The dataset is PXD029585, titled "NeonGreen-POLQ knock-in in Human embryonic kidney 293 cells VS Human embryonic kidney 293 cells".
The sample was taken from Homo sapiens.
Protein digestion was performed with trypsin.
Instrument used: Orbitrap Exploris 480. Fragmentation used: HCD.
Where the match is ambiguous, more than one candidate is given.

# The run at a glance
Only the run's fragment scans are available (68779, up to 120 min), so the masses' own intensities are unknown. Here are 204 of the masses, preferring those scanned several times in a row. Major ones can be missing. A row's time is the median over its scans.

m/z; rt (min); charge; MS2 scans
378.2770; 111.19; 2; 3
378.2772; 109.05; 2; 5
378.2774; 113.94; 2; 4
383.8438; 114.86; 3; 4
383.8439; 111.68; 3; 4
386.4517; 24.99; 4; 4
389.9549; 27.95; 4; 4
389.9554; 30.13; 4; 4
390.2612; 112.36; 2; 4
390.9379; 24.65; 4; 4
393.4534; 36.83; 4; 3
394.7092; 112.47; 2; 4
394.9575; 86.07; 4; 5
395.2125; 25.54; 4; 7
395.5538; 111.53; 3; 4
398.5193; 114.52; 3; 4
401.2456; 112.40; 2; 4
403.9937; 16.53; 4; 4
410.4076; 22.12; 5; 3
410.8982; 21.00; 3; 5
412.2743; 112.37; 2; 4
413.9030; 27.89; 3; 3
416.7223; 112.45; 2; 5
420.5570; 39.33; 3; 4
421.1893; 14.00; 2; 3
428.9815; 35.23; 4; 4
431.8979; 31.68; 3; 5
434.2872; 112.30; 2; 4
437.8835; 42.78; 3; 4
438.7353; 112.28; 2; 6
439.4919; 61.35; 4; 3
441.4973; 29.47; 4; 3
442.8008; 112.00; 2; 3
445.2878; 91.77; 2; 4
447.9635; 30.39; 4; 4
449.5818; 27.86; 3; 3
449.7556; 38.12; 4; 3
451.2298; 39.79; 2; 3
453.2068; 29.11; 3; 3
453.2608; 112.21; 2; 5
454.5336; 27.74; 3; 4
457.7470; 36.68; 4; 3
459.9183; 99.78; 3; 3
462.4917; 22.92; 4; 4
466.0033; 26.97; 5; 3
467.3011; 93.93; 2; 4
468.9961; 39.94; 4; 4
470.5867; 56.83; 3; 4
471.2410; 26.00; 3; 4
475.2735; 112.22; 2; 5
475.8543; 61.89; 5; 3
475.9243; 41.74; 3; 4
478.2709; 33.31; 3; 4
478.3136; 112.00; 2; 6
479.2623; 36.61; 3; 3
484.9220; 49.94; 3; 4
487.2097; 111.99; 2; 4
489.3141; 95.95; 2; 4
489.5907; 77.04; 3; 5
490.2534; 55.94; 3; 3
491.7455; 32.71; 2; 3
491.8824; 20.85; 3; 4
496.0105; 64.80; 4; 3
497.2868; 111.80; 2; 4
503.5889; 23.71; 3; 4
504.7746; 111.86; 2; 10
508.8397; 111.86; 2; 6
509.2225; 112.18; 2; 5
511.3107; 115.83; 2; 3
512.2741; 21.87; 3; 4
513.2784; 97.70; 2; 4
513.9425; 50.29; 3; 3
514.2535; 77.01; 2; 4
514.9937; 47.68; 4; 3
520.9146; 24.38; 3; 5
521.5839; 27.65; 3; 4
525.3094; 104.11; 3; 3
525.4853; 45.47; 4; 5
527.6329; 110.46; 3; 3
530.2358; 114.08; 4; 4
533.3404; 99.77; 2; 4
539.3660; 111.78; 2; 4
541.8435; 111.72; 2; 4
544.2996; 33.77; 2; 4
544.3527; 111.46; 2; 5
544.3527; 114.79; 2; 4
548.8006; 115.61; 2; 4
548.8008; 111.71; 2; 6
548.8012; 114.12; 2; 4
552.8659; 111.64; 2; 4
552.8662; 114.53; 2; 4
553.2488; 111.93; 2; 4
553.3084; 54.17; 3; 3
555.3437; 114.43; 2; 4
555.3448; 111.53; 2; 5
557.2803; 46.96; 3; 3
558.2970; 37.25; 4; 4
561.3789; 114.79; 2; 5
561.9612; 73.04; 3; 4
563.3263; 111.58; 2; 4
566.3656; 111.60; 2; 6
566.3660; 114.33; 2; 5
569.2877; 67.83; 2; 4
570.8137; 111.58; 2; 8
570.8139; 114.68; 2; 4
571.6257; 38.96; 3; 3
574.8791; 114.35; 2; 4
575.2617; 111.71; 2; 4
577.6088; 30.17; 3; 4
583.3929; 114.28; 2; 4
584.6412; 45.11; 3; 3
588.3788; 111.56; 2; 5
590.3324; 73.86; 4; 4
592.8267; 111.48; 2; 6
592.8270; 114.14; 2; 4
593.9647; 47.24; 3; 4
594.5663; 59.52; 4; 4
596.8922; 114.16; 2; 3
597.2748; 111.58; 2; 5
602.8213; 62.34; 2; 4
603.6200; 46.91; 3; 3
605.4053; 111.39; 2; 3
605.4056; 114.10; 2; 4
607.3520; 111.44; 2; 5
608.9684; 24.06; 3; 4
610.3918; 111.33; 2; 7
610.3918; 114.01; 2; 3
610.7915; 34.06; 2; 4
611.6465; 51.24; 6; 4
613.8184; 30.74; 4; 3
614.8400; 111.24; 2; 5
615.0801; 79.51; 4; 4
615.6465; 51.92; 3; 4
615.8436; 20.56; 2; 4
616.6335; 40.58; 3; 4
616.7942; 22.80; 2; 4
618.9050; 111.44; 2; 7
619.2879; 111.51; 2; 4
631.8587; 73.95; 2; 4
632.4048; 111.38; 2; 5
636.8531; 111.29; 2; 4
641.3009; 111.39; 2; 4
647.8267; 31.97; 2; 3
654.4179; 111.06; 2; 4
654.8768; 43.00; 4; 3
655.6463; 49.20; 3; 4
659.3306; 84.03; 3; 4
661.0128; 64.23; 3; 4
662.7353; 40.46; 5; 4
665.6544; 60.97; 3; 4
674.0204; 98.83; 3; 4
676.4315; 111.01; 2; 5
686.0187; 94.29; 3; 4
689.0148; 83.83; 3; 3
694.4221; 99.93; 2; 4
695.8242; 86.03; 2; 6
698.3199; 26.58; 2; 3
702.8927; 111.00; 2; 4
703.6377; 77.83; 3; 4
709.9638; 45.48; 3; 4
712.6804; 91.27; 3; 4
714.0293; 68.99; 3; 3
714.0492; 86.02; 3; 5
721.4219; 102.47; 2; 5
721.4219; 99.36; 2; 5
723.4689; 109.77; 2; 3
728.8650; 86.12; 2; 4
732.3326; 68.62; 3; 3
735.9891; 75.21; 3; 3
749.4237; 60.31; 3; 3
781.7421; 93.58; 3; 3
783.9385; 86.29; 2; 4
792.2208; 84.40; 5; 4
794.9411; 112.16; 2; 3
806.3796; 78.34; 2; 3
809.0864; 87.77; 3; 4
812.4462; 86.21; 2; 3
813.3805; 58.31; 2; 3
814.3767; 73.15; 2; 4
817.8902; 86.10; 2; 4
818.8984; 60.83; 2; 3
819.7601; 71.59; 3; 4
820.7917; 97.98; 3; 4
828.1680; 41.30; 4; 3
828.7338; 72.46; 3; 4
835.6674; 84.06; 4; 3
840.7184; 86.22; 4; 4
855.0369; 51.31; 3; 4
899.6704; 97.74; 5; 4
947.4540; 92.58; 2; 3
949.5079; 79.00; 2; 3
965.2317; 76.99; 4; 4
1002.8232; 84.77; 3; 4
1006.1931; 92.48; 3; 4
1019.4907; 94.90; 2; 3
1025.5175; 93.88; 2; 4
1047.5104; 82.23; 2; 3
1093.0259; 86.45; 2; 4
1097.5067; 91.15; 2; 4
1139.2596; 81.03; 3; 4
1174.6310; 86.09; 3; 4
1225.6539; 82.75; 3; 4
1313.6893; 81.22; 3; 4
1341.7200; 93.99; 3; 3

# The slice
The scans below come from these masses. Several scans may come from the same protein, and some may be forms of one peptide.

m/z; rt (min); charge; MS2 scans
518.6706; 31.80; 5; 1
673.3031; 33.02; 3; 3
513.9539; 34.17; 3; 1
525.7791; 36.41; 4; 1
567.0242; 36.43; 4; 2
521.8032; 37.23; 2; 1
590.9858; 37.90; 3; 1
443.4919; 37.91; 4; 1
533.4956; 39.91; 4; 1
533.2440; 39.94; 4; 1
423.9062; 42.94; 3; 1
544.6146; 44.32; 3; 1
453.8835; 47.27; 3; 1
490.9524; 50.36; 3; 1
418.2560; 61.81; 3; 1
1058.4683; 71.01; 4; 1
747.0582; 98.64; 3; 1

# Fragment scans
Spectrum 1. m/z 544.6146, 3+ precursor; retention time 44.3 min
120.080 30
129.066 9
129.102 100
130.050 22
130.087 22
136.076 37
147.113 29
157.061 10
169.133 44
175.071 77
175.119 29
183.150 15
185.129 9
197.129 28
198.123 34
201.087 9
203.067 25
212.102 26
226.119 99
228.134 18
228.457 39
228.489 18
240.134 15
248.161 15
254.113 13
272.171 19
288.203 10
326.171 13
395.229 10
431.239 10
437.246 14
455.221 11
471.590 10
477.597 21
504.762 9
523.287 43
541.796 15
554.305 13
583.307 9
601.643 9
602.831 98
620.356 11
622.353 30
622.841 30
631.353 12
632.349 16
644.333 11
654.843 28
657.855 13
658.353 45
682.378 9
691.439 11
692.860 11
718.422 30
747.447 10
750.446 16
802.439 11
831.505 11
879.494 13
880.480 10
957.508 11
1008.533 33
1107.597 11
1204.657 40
Best match: DSPQPVEEKVGAFTK (99%)
Peak assignments:
  147.11 y1
  248.16 y2
  395.23 y3
  523.29 y5
  622.35 y6
  750.45 y7
  879.49 y8
  1008.53 y9
  1107.60 y10
  554.31 y10(2+)
  1204.66 y11
  602.83 y11(2+)
  203.07 b2
  129.10 y1-18
  130.09 y1-17
  431.24 y8-18(2+)
  657.86 y12-18(2+)
  658.35 y12-17(2+)
  175.07 a2
  228.13 internal-VGA
  326.17 internal-PVE
  583.31 internal-PVEEK
  682.38 internal-PVEEKV
  120.08 imm. F

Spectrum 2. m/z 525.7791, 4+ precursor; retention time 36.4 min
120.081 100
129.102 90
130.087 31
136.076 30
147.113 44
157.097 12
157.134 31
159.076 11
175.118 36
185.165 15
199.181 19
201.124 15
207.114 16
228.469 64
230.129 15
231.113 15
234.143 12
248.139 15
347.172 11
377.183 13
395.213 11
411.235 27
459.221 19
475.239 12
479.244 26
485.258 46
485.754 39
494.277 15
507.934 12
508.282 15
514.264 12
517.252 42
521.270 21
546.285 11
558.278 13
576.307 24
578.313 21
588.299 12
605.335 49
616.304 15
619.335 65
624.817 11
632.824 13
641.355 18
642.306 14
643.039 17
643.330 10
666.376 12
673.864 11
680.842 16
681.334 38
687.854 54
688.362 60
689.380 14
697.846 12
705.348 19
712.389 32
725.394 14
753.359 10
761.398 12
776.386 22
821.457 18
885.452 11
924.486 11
Best match: FHARPRFEPVHFVASSSK isolated at M+1 (90%)
Peak assignments:
  147.11 y1
  234.14 y2
  479.24 y5
  578.31 y6
  725.39 y7
  521.27 b8(2+)
  619.34 b10(2+)
  687.85 b11(2+)
  761.40 b12(2+)
  507.93 b12(3+)
  129.10 y1-18
  130.09 y1-17
  924.49 b16-18(2+)
  120.08 imm. F
  688.36 b11(2+) M+1

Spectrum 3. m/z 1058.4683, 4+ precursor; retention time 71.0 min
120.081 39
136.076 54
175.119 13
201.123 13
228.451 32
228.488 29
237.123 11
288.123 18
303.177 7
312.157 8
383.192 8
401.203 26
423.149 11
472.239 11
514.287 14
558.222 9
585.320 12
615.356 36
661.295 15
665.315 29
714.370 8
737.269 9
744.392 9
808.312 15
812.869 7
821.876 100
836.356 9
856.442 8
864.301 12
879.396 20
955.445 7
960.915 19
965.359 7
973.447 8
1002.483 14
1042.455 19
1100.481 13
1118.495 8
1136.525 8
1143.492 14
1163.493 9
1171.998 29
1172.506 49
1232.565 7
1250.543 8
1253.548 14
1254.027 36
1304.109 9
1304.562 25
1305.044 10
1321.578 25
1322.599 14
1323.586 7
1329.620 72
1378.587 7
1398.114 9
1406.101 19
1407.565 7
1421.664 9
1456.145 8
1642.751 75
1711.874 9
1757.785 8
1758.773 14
Best match: LSEALAEDGSYNAVGFTYGSDYYDPSEPTEEEEPSKQR (99%)
Peak assignments:
  175.12 y1
  303.18 y2
  615.36 y5
  744.39 y6
  1002.48 y8
  1232.57 y10
  1329.62 y11
  665.32 y11(2+)
  1642.75 y14
  821.88 y14(2+)
  1757.79 y15
  879.40 y15(2+)
  960.92 y16(2+)
  1042.46 y17(2+)
  1143.49 y19(2+)
  1172.00 y20(2+)
  1253.55 y21(2+)
  1406.10 y24(2+)
  201.12 b2
  401.20 b4
  514.29 b5
  585.32 b6
  714.37 b7
  973.45 b10
  1136.53 b11
  1250.54 b12
  1321.58 b13
  812.87 y14-18(2+)
  1163.49 y20-17(2+)
  312.16 b3-18
  383.19 b4-18
  955.45 b10-18
  1118.50 b11-18
  1304.56 b13-17
  423.15 internal-DGSY
  120.08 imm. F
  136.08 imm. Y
  1172.51 y20(2+) M+1

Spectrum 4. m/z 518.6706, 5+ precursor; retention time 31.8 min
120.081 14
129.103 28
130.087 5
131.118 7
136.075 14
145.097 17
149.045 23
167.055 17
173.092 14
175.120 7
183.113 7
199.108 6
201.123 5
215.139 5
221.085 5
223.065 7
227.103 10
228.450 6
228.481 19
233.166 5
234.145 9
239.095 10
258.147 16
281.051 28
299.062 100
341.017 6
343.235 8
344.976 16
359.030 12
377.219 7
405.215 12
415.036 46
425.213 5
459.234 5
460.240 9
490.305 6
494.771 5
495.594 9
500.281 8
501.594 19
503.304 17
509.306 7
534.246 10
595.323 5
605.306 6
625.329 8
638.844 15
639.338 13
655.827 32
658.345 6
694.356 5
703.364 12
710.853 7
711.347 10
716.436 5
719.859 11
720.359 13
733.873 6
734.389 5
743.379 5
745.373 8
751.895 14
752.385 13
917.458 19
Best match: TASVLSKDDVAPESGDTTVKKPESK (90%)
Peak assignments:
  234.15 y2
  460.24 y4
  716.44 y6
  509.31 y9(2+)
  595.32 y11(2+)
  638.84 y12(2+)
  703.36 y13(2+)
  751.90 y14(2+)
  501.59 y14(3+)
  173.09 b2
  917.46 b9
  459.23 b9(2+)
  129.10 y1-18
  130.09 y1-17
  694.36 y13-18(2+)
  743.38 y14-17(2+)
  720.36 b15-18(2+)
  145.10 a2
  258.15 internal-ASV

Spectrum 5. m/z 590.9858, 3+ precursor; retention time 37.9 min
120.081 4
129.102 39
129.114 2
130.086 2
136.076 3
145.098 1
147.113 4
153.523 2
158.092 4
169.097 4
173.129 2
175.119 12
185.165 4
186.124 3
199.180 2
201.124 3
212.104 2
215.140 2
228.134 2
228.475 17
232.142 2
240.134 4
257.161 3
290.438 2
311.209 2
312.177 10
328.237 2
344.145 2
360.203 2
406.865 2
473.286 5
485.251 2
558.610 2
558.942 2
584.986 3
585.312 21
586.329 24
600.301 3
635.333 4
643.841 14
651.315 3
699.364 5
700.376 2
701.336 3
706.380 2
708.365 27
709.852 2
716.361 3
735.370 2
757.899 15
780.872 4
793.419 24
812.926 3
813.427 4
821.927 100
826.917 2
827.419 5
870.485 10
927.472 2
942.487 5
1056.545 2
Best match: KGAVEDVISRNEIQGR (99%)
Peak assignments:
  175.12 y1
  232.14 y2
  360.20 y3
  473.29 y4
  716.36 y6
  586.33 y10(2+)
  643.84 y11(2+)
  708.37 y12(2+)
  757.90 y13(2+)
  793.42 y14(2+)
  821.93 y15(2+)
  186.12 b2
  257.16 b3
  600.30 b6
  699.36 b7
  585.31 b11(2+)
  706.38 b13(2+)
  158.09 y1-17
  942.49 y8-17
  635.33 y11-17(2+)
  812.93 y15-18(2+)
  813.43 y15-17(2+)
  169.10 b2-17
  240.13 b3-17
  120.08 b3-18(2+)
  584.99 parent-18(3+)
  173.13 internal-IS-28
  201.12 internal-IS
  228.13 internal-GAV
  344.15 internal-VED
  129.11 imm. R

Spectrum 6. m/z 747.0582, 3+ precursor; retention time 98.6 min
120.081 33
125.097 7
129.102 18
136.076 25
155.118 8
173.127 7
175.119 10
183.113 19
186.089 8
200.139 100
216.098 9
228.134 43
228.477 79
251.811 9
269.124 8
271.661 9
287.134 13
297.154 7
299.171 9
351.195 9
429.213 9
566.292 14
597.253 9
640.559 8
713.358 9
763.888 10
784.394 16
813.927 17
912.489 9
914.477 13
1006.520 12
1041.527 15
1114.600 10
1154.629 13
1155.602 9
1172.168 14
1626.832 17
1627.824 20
Best match: NLANTVTEEILEKAFSQFGK (90%)
Peak assignments:
  566.29 y5
  713.36 y6
  784.39 y7
  912.49 y8
  1041.53 y9
  1154.63 y10
  1626.83 y14
  813.93 y14(2+)
  1006.52 y18(2+)
  228.13 b2
  299.17 b3
  129.10 y1-18
  200.14 a2
  186.09 internal-AN
  216.10 internal-NT
  269.12 internal-ANT-18
  287.13 internal-ANT
  120.08 imm. F
  1627.82 y14 M+1

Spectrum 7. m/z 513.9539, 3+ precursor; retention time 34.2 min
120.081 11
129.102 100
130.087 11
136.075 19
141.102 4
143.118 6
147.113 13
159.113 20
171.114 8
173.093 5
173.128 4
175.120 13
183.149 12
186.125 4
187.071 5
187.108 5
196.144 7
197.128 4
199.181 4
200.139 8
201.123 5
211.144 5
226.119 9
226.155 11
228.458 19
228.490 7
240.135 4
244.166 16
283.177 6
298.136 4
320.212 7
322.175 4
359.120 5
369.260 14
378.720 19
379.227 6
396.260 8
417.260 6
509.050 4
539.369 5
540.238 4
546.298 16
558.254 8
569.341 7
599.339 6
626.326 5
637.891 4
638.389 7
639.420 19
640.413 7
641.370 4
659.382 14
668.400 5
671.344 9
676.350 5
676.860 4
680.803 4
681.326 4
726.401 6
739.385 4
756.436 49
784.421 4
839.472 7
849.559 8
Best match: AKENDLLPLEKNR (99%)
Peak assignments:
  175.12 y1
  417.26 y3
  546.30 y4
  659.38 y5
  756.44 y6
  378.72 y6(2+)
  200.14 b2
  558.25 b5
  671.34 b6
  784.42 b7
  641.37 y5-18
  726.40 y12-17(2+)
  540.24 b5-18
  359.12 internal-END

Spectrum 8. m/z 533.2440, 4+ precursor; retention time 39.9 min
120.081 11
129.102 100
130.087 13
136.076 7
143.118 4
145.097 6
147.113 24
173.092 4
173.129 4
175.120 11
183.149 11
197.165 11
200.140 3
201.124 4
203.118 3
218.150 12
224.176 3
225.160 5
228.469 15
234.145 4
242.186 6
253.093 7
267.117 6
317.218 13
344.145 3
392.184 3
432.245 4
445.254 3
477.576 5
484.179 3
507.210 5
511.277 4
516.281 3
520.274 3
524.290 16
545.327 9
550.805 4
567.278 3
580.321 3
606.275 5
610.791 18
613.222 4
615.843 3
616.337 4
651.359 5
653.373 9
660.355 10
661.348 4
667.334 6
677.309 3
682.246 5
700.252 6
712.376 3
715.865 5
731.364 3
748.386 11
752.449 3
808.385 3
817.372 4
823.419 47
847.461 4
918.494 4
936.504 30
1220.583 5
Best match: DHSGSESPISDEEERLQSK (99%)
Peak assignments:
  147.11 y1
  234.15 y2
  567.28 y9(2+)
  1220.58 y10
  610.79 y10(2+)
  667.33 y11(2+)
  715.87 y12(2+)
  477.58 y12(3+)
  253.09 b2
  484.18 b5
  613.22 b6
  700.25 b7
  129.10 y1-18
  130.09 y1-17
  173.09 y3-17(2+)
  682.25 b7-18
Probably mixed in: KLYDIDVAK, 2+, precursor 532.80. Ions: y2 218.15, b2 242.19, y3 317.22, y4 432.25, b4 520.27, y5 545.33, y6 660.36, b6 748.39, y7 823.42, b7 847.46, b8 918.49, y8 936.50

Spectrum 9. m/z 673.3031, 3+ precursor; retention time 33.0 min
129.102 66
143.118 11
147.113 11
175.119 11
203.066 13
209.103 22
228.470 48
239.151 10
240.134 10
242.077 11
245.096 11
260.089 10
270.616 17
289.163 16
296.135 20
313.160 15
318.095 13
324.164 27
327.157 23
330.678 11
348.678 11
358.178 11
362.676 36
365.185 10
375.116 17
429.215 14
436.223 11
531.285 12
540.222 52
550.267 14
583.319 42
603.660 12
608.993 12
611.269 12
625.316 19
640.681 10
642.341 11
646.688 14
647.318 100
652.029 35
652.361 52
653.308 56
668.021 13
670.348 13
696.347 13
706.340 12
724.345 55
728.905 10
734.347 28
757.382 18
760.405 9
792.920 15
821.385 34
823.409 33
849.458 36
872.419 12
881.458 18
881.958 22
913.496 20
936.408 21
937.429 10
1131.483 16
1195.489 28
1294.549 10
Best match: AHSPM(+15.99)IAVGSDDSSPNAM(+15.99)AK (99%)
Peak assignments:
  147.11 y1
  365.19 y3
  436.22 y4
  550.27 y5
  647.32 y6
  324.16 y6(2+)
  734.35 y7
  821.39 y8
  936.41 y9
  1195.49 y12
  1294.55 y13
  209.10 b2
  296.14 b3
  540.22 b5
  270.62 b5(2+)
  653.31 b6
  327.16 b6(2+)
  724.35 b7
  362.68 b7(2+)
  823.41 b8
  129.10 y1-18
  583.32 y6-64
  670.35 y7-64
  757.38 y8-64
  706.34 b7-18
  625.32 a6
  696.35 a7
  203.07 internal-SD
  242.08 internal-GSD-18
  245.10 internal-PM(+15.99)
  260.09 internal-GSD
  318.10 internal-SDD
  358.18 internal-PM(+15.99)I
  375.12 internal-GSDD
  429.22 internal-PM(+15.99)IA

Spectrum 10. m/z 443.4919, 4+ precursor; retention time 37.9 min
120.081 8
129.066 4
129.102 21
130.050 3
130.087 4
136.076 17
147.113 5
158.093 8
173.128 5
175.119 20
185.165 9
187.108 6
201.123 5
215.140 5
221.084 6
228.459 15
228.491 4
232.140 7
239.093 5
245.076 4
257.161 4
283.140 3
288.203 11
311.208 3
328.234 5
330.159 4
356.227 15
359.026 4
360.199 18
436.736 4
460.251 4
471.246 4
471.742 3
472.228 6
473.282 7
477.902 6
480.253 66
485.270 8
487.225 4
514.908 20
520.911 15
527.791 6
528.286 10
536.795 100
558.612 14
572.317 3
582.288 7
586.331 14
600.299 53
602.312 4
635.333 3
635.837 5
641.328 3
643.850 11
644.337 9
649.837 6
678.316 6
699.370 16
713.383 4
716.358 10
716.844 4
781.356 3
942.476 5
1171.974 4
Same neutral mass as scan 5, in a different charge state and at about the same time. Shared peaks include that scan's b7, y1, y2, y3, y4, y6, y10(2+) and y11(2+).
Best match: KGAVEDVISRNEIQGR (99%)
Peak assignments:
  175.12 y1
  232.14 y2
  360.20 y3
  473.28 y4
  716.36 y6
  436.74 y7(2+)
  480.25 y8(2+)
  536.80 y9(2+)
  586.33 y10(2+)
  643.85 y11(2+)
  257.16 b3
  356.23 b4
  485.27 b5
  600.30 b6
  699.37 b7
  528.29 b10(2+)
  649.84 b12(2+)
  158.09 y1-17
  942.48 y8-17
  471.25 y8-18(2+)
  471.74 y8-17(2+)
  527.79 y9-18(2+)
  635.33 y11-17(2+)
  120.08 b3-18(2+)
  582.29 b6-18
  641.33 b12-17(2+)
  328.23 a4
  129.07 internal-GA
  173.13 internal-IS-28
  201.12 internal-IS
  245.08 internal-ED
  487.23 internal-SRNE

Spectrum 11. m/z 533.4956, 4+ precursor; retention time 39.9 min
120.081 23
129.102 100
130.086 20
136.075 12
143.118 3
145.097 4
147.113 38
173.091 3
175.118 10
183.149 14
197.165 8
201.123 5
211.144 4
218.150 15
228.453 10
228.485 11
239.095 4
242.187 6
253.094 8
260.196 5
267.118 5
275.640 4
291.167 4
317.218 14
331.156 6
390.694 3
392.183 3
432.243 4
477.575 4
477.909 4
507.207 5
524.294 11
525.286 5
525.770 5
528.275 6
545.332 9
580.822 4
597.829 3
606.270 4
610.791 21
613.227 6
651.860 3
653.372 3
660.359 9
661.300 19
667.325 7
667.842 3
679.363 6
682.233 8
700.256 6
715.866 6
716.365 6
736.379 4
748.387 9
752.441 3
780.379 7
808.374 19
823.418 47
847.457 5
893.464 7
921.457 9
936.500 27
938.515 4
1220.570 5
Best match: DHSGSESPISDEEERLQSK isolated at M+1 (90%)
Peak assignments:
  147.11 y1
  1220.57 y10
  610.79 y10(2+)
  667.33 y11(2+)
  715.87 y12(2+)
  477.58 y12(3+)
  253.09 b2
  613.23 b6
  700.26 b7
  129.10 y1-18
  130.09 y1-17
  173.09 y3-17(2+)
  682.23 b7-18
  528.28 internal-EERL
  477.91 y12(3+) M+1
  716.37 y12(2+) M+1

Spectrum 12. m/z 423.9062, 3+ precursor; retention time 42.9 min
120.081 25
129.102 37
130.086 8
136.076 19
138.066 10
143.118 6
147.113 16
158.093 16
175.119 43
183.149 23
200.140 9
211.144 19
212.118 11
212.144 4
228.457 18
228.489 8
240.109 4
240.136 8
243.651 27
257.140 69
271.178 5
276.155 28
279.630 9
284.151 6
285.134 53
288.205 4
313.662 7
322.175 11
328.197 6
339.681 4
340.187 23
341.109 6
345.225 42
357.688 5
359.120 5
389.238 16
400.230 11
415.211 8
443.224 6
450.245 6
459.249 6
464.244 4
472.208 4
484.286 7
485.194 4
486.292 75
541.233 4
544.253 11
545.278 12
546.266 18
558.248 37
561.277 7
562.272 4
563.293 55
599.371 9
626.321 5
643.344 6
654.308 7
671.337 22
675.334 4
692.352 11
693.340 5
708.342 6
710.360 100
Compared with scan 7, this peptide measures about 270.14 Da lighter. The peaks in common include that scan's b2, b5 and b6. Moved by the same mass, divided by the ion's charge: scan 7's y3 to 147.11 (y1 here), y4 to 276.16 (y2 here), y5 to 389.24 (y3 here), y6 to 486.29 (y4 here), y6(2+) to 243.65 (y4(2+) here).
Best match: AKENDLLPLEK (99%)
Peak assignments:
  147.11 y1
  276.16 y2
  389.24 y3
  486.29 y4
  243.65 y4(2+)
  599.37 y5
  400.23 y10(3+)
  200.14 b2
  443.22 b4
  558.25 b5
  279.63 b5(2+)
  671.34 b6
  129.10 y1-18
  130.09 y1-17
  654.31 b6-17
  643.34 a6
  322.18 internal-PLE-18
  340.19 internal-PLE
  341.11 internal-END-18
  359.12 internal-END

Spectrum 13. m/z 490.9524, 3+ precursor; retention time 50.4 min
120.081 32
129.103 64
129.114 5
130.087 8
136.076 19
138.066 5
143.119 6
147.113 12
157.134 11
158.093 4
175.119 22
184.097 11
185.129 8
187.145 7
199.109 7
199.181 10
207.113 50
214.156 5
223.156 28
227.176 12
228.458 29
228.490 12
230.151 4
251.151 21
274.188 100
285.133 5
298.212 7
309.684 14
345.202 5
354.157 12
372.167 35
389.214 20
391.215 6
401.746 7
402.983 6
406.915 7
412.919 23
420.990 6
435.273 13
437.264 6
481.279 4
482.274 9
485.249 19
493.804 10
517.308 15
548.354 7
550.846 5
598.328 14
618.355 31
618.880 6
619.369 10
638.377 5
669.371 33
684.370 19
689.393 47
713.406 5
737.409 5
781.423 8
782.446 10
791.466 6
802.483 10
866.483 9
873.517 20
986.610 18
Best match: SFHILAIATKDVR (99%)
Peak assignments:
  175.12 y1
  274.19 y2
  389.21 y3
  517.31 y4
  618.36 y5
  309.68 y5(2+)
  689.39 y6
  345.20 y6(2+)
  802.48 y7
  401.75 y7(2+)
  873.52 y8
  437.26 y8(2+)
  986.61 y9
  493.80 y9(2+)
  618.88 y11(2+)
  412.92 y11(3+)
  372.17 b3
  485.25 b4
  598.33 b5
  669.37 b6
  782.45 b7
  158.09 y1-17
  354.16 b3-18
  207.11 a2
  157.13 internal-LA-28
  185.13 internal-LA
  199.18 internal-IL-28
  223.16 internal-HI-28
  227.18 internal-IL
  230.15 internal-TK
  251.15 internal-HI
  285.13 internal-FH
  298.21 internal-ILA
  435.27 internal-HILA
  120.08 imm. F
  129.11 imm. R

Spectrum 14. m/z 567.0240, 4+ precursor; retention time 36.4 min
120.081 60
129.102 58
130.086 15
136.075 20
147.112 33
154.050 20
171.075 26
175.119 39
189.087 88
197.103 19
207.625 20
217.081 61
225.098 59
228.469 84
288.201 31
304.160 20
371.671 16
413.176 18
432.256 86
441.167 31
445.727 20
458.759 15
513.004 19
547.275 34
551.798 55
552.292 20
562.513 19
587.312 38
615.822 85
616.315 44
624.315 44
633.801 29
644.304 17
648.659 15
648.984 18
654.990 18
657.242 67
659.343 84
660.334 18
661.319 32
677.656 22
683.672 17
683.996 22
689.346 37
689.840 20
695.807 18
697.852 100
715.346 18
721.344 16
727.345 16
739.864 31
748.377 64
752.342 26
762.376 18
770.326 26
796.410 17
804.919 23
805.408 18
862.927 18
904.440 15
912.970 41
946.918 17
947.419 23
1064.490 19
Best match: SESHTDLTFSRELTNDERK (99%)
Peak assignments:
  147.11 y1
  432.26 y3
  547.28 y4
  661.32 y5
  762.38 y6
  624.32 y10(2+)
  697.85 y11(2+)
  748.38 y12(2+)
  804.92 y13(2+)
  912.97 y15(2+)
  683.67 y17(3+)
  513.00 y17(4+)
  217.08 b2
  441.17 b4
  657.24 b6
  770.33 b7
  695.81 b12(2+)
  129.10 y1-18
  130.09 y1-17
  207.63 y3-18(2+)
  644.30 y5-17
  689.35 y11-17(2+)
  739.86 y12-17(2+)
  796.41 y13-17(2+)
  904.44 y15-17(2+)
  189.09 a2
  413.18 a4
  562.51 parent-18(4+)
  197.10 internal-SH-28
  225.10 internal-SH
  120.08 imm. F

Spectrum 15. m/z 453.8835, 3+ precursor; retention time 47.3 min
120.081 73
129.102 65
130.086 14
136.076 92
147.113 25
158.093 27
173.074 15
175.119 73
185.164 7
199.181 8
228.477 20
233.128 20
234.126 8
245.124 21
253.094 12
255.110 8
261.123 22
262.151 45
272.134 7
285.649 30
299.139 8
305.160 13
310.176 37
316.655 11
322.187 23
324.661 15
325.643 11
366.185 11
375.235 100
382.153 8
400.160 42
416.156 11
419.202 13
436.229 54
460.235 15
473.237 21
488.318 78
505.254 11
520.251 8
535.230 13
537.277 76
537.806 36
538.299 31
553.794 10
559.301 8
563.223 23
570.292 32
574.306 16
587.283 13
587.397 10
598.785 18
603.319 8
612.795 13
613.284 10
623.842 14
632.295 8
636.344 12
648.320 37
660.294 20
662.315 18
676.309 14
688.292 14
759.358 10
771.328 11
Best match: FDHYLNPYYK (99%)
Peak assignments:
  147.11 y1
  310.18 y2
  473.24 y3
  570.29 y4
  285.65 y4(2+)
  400.16 b3
  563.22 b4
  676.31 b5
  129.10 y1-18
  130.09 y1-17
  382.15 b3-18
  535.23 a4
  416.16 internal-DHY
  120.08 imm. F
  136.08 imm. Y

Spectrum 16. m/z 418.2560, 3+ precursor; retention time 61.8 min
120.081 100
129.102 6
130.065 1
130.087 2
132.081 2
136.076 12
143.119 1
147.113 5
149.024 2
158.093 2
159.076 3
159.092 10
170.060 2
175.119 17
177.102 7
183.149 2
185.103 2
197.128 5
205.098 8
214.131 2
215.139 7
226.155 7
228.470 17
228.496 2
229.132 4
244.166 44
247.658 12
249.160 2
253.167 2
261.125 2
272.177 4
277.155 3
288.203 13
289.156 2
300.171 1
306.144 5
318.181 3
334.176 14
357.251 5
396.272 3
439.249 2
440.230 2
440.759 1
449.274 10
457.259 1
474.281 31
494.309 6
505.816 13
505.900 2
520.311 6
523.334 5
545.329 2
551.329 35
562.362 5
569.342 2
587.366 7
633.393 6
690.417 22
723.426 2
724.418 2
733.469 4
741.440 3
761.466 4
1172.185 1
Best match: ELIRGPIWLR (99%)
Peak assignments:
  175.12 y1
  288.20 y2
  474.28 y3
  587.37 y4
  741.44 y6
  449.27 y7(2+)
  505.82 y8(2+)
  562.36 y9(2+)
  569.34 b5
  158.09 y1-17
  457.26 y3-17
  229.13 y3-17(2+)
  724.42 y6-17
  440.76 y7-17(2+)
  494.31 b4-18
  247.66 b4-18(2+)
  551.33 b5-18
  761.47 b7-18
  215.14 a2
  159.09 imm. W

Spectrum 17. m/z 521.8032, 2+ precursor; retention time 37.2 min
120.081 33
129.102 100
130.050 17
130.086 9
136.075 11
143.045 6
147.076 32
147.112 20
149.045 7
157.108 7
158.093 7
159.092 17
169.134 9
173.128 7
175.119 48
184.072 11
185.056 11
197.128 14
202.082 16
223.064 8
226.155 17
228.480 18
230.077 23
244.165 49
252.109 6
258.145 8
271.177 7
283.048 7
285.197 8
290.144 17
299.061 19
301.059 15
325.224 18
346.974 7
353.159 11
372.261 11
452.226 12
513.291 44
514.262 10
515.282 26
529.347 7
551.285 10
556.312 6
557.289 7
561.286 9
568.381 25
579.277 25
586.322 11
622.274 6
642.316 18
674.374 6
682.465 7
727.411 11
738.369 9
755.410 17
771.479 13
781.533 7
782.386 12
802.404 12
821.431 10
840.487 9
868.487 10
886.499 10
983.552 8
Best match: RDIEQIIR (99%)
Peak assignments:
  175.12 y1
  529.35 y4
  771.48 y6
  886.50 y7
  514.26 b4
  642.32 b5
  755.41 b6
  868.49 b7
  157.11 y1-18
  158.09 y1-17
  271.18 y2-17
  738.37 b6-17
  727.41 a6
  840.49 a7
  513.29 parent-17(2+)

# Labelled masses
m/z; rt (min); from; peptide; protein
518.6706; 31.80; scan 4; TASVLSKDDVAPESGDTTVKKPESK; RSL1D1
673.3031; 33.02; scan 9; AHSPM(+15.99)IAVGSDDSSPNAM(+15.99)AK; SEH1L
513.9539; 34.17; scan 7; AKENDLLPLEKNR; SFSWAP
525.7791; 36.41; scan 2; FHARPRFEPVHFVASSSK isolated at M+1; NKRF
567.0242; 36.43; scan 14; SESHTDLTFSRELTNDERK; NKRF
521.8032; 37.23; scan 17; RDIEQIIR; NKRF
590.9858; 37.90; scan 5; KGAVEDVISRNEIQGR; NKRF
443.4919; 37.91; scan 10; KGAVEDVISRNEIQGR; NKRF
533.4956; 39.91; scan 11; DHSGSESPISDEEERLQSK isolated at M+1; SNAI2
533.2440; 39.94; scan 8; DHSGSESPISDEEERLQSK; SNAI2
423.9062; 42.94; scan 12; AKENDLLPLEK; SFSWAP
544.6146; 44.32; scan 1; DSPQPVEEKVGAFTK; UQCC1
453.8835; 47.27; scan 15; FDHYLNPYYK; SFSWAP
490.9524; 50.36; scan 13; SFHILAIATKDVR; SEH1L
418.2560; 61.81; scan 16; ELIRGPIWLR; MRPL51
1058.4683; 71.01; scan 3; LSEALAEDGSYNAVGFTYGSDYYDPSEPTEEEEPSKQR; SFSWAP
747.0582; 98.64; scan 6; NLANTVTEEILEKAFSQFGK; SYNCRIP

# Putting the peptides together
- Scans 2, 5, 10, 14 and 17: 4 peptides of NF-kappa-B-repressing factor (NKRF, O15226). These scans cover residues 51-68, 524-539, 604-611 and 616-634 of its 690 residues.
- Scans 3, 7, 12 and 15: 4 peptides of Splicing factor, suppressor of white-apricot homolog (SFSWAP, Q12872). These scans cover residues 136-173, 245-254 and 585-597 of its 951 residues.
- Scans 9 and 13: 2 peptides of Nucleoporin SEH1 (SEH1L, Q96EE3). These scans cover residues 177-196 and 234-246 of its 360 residues.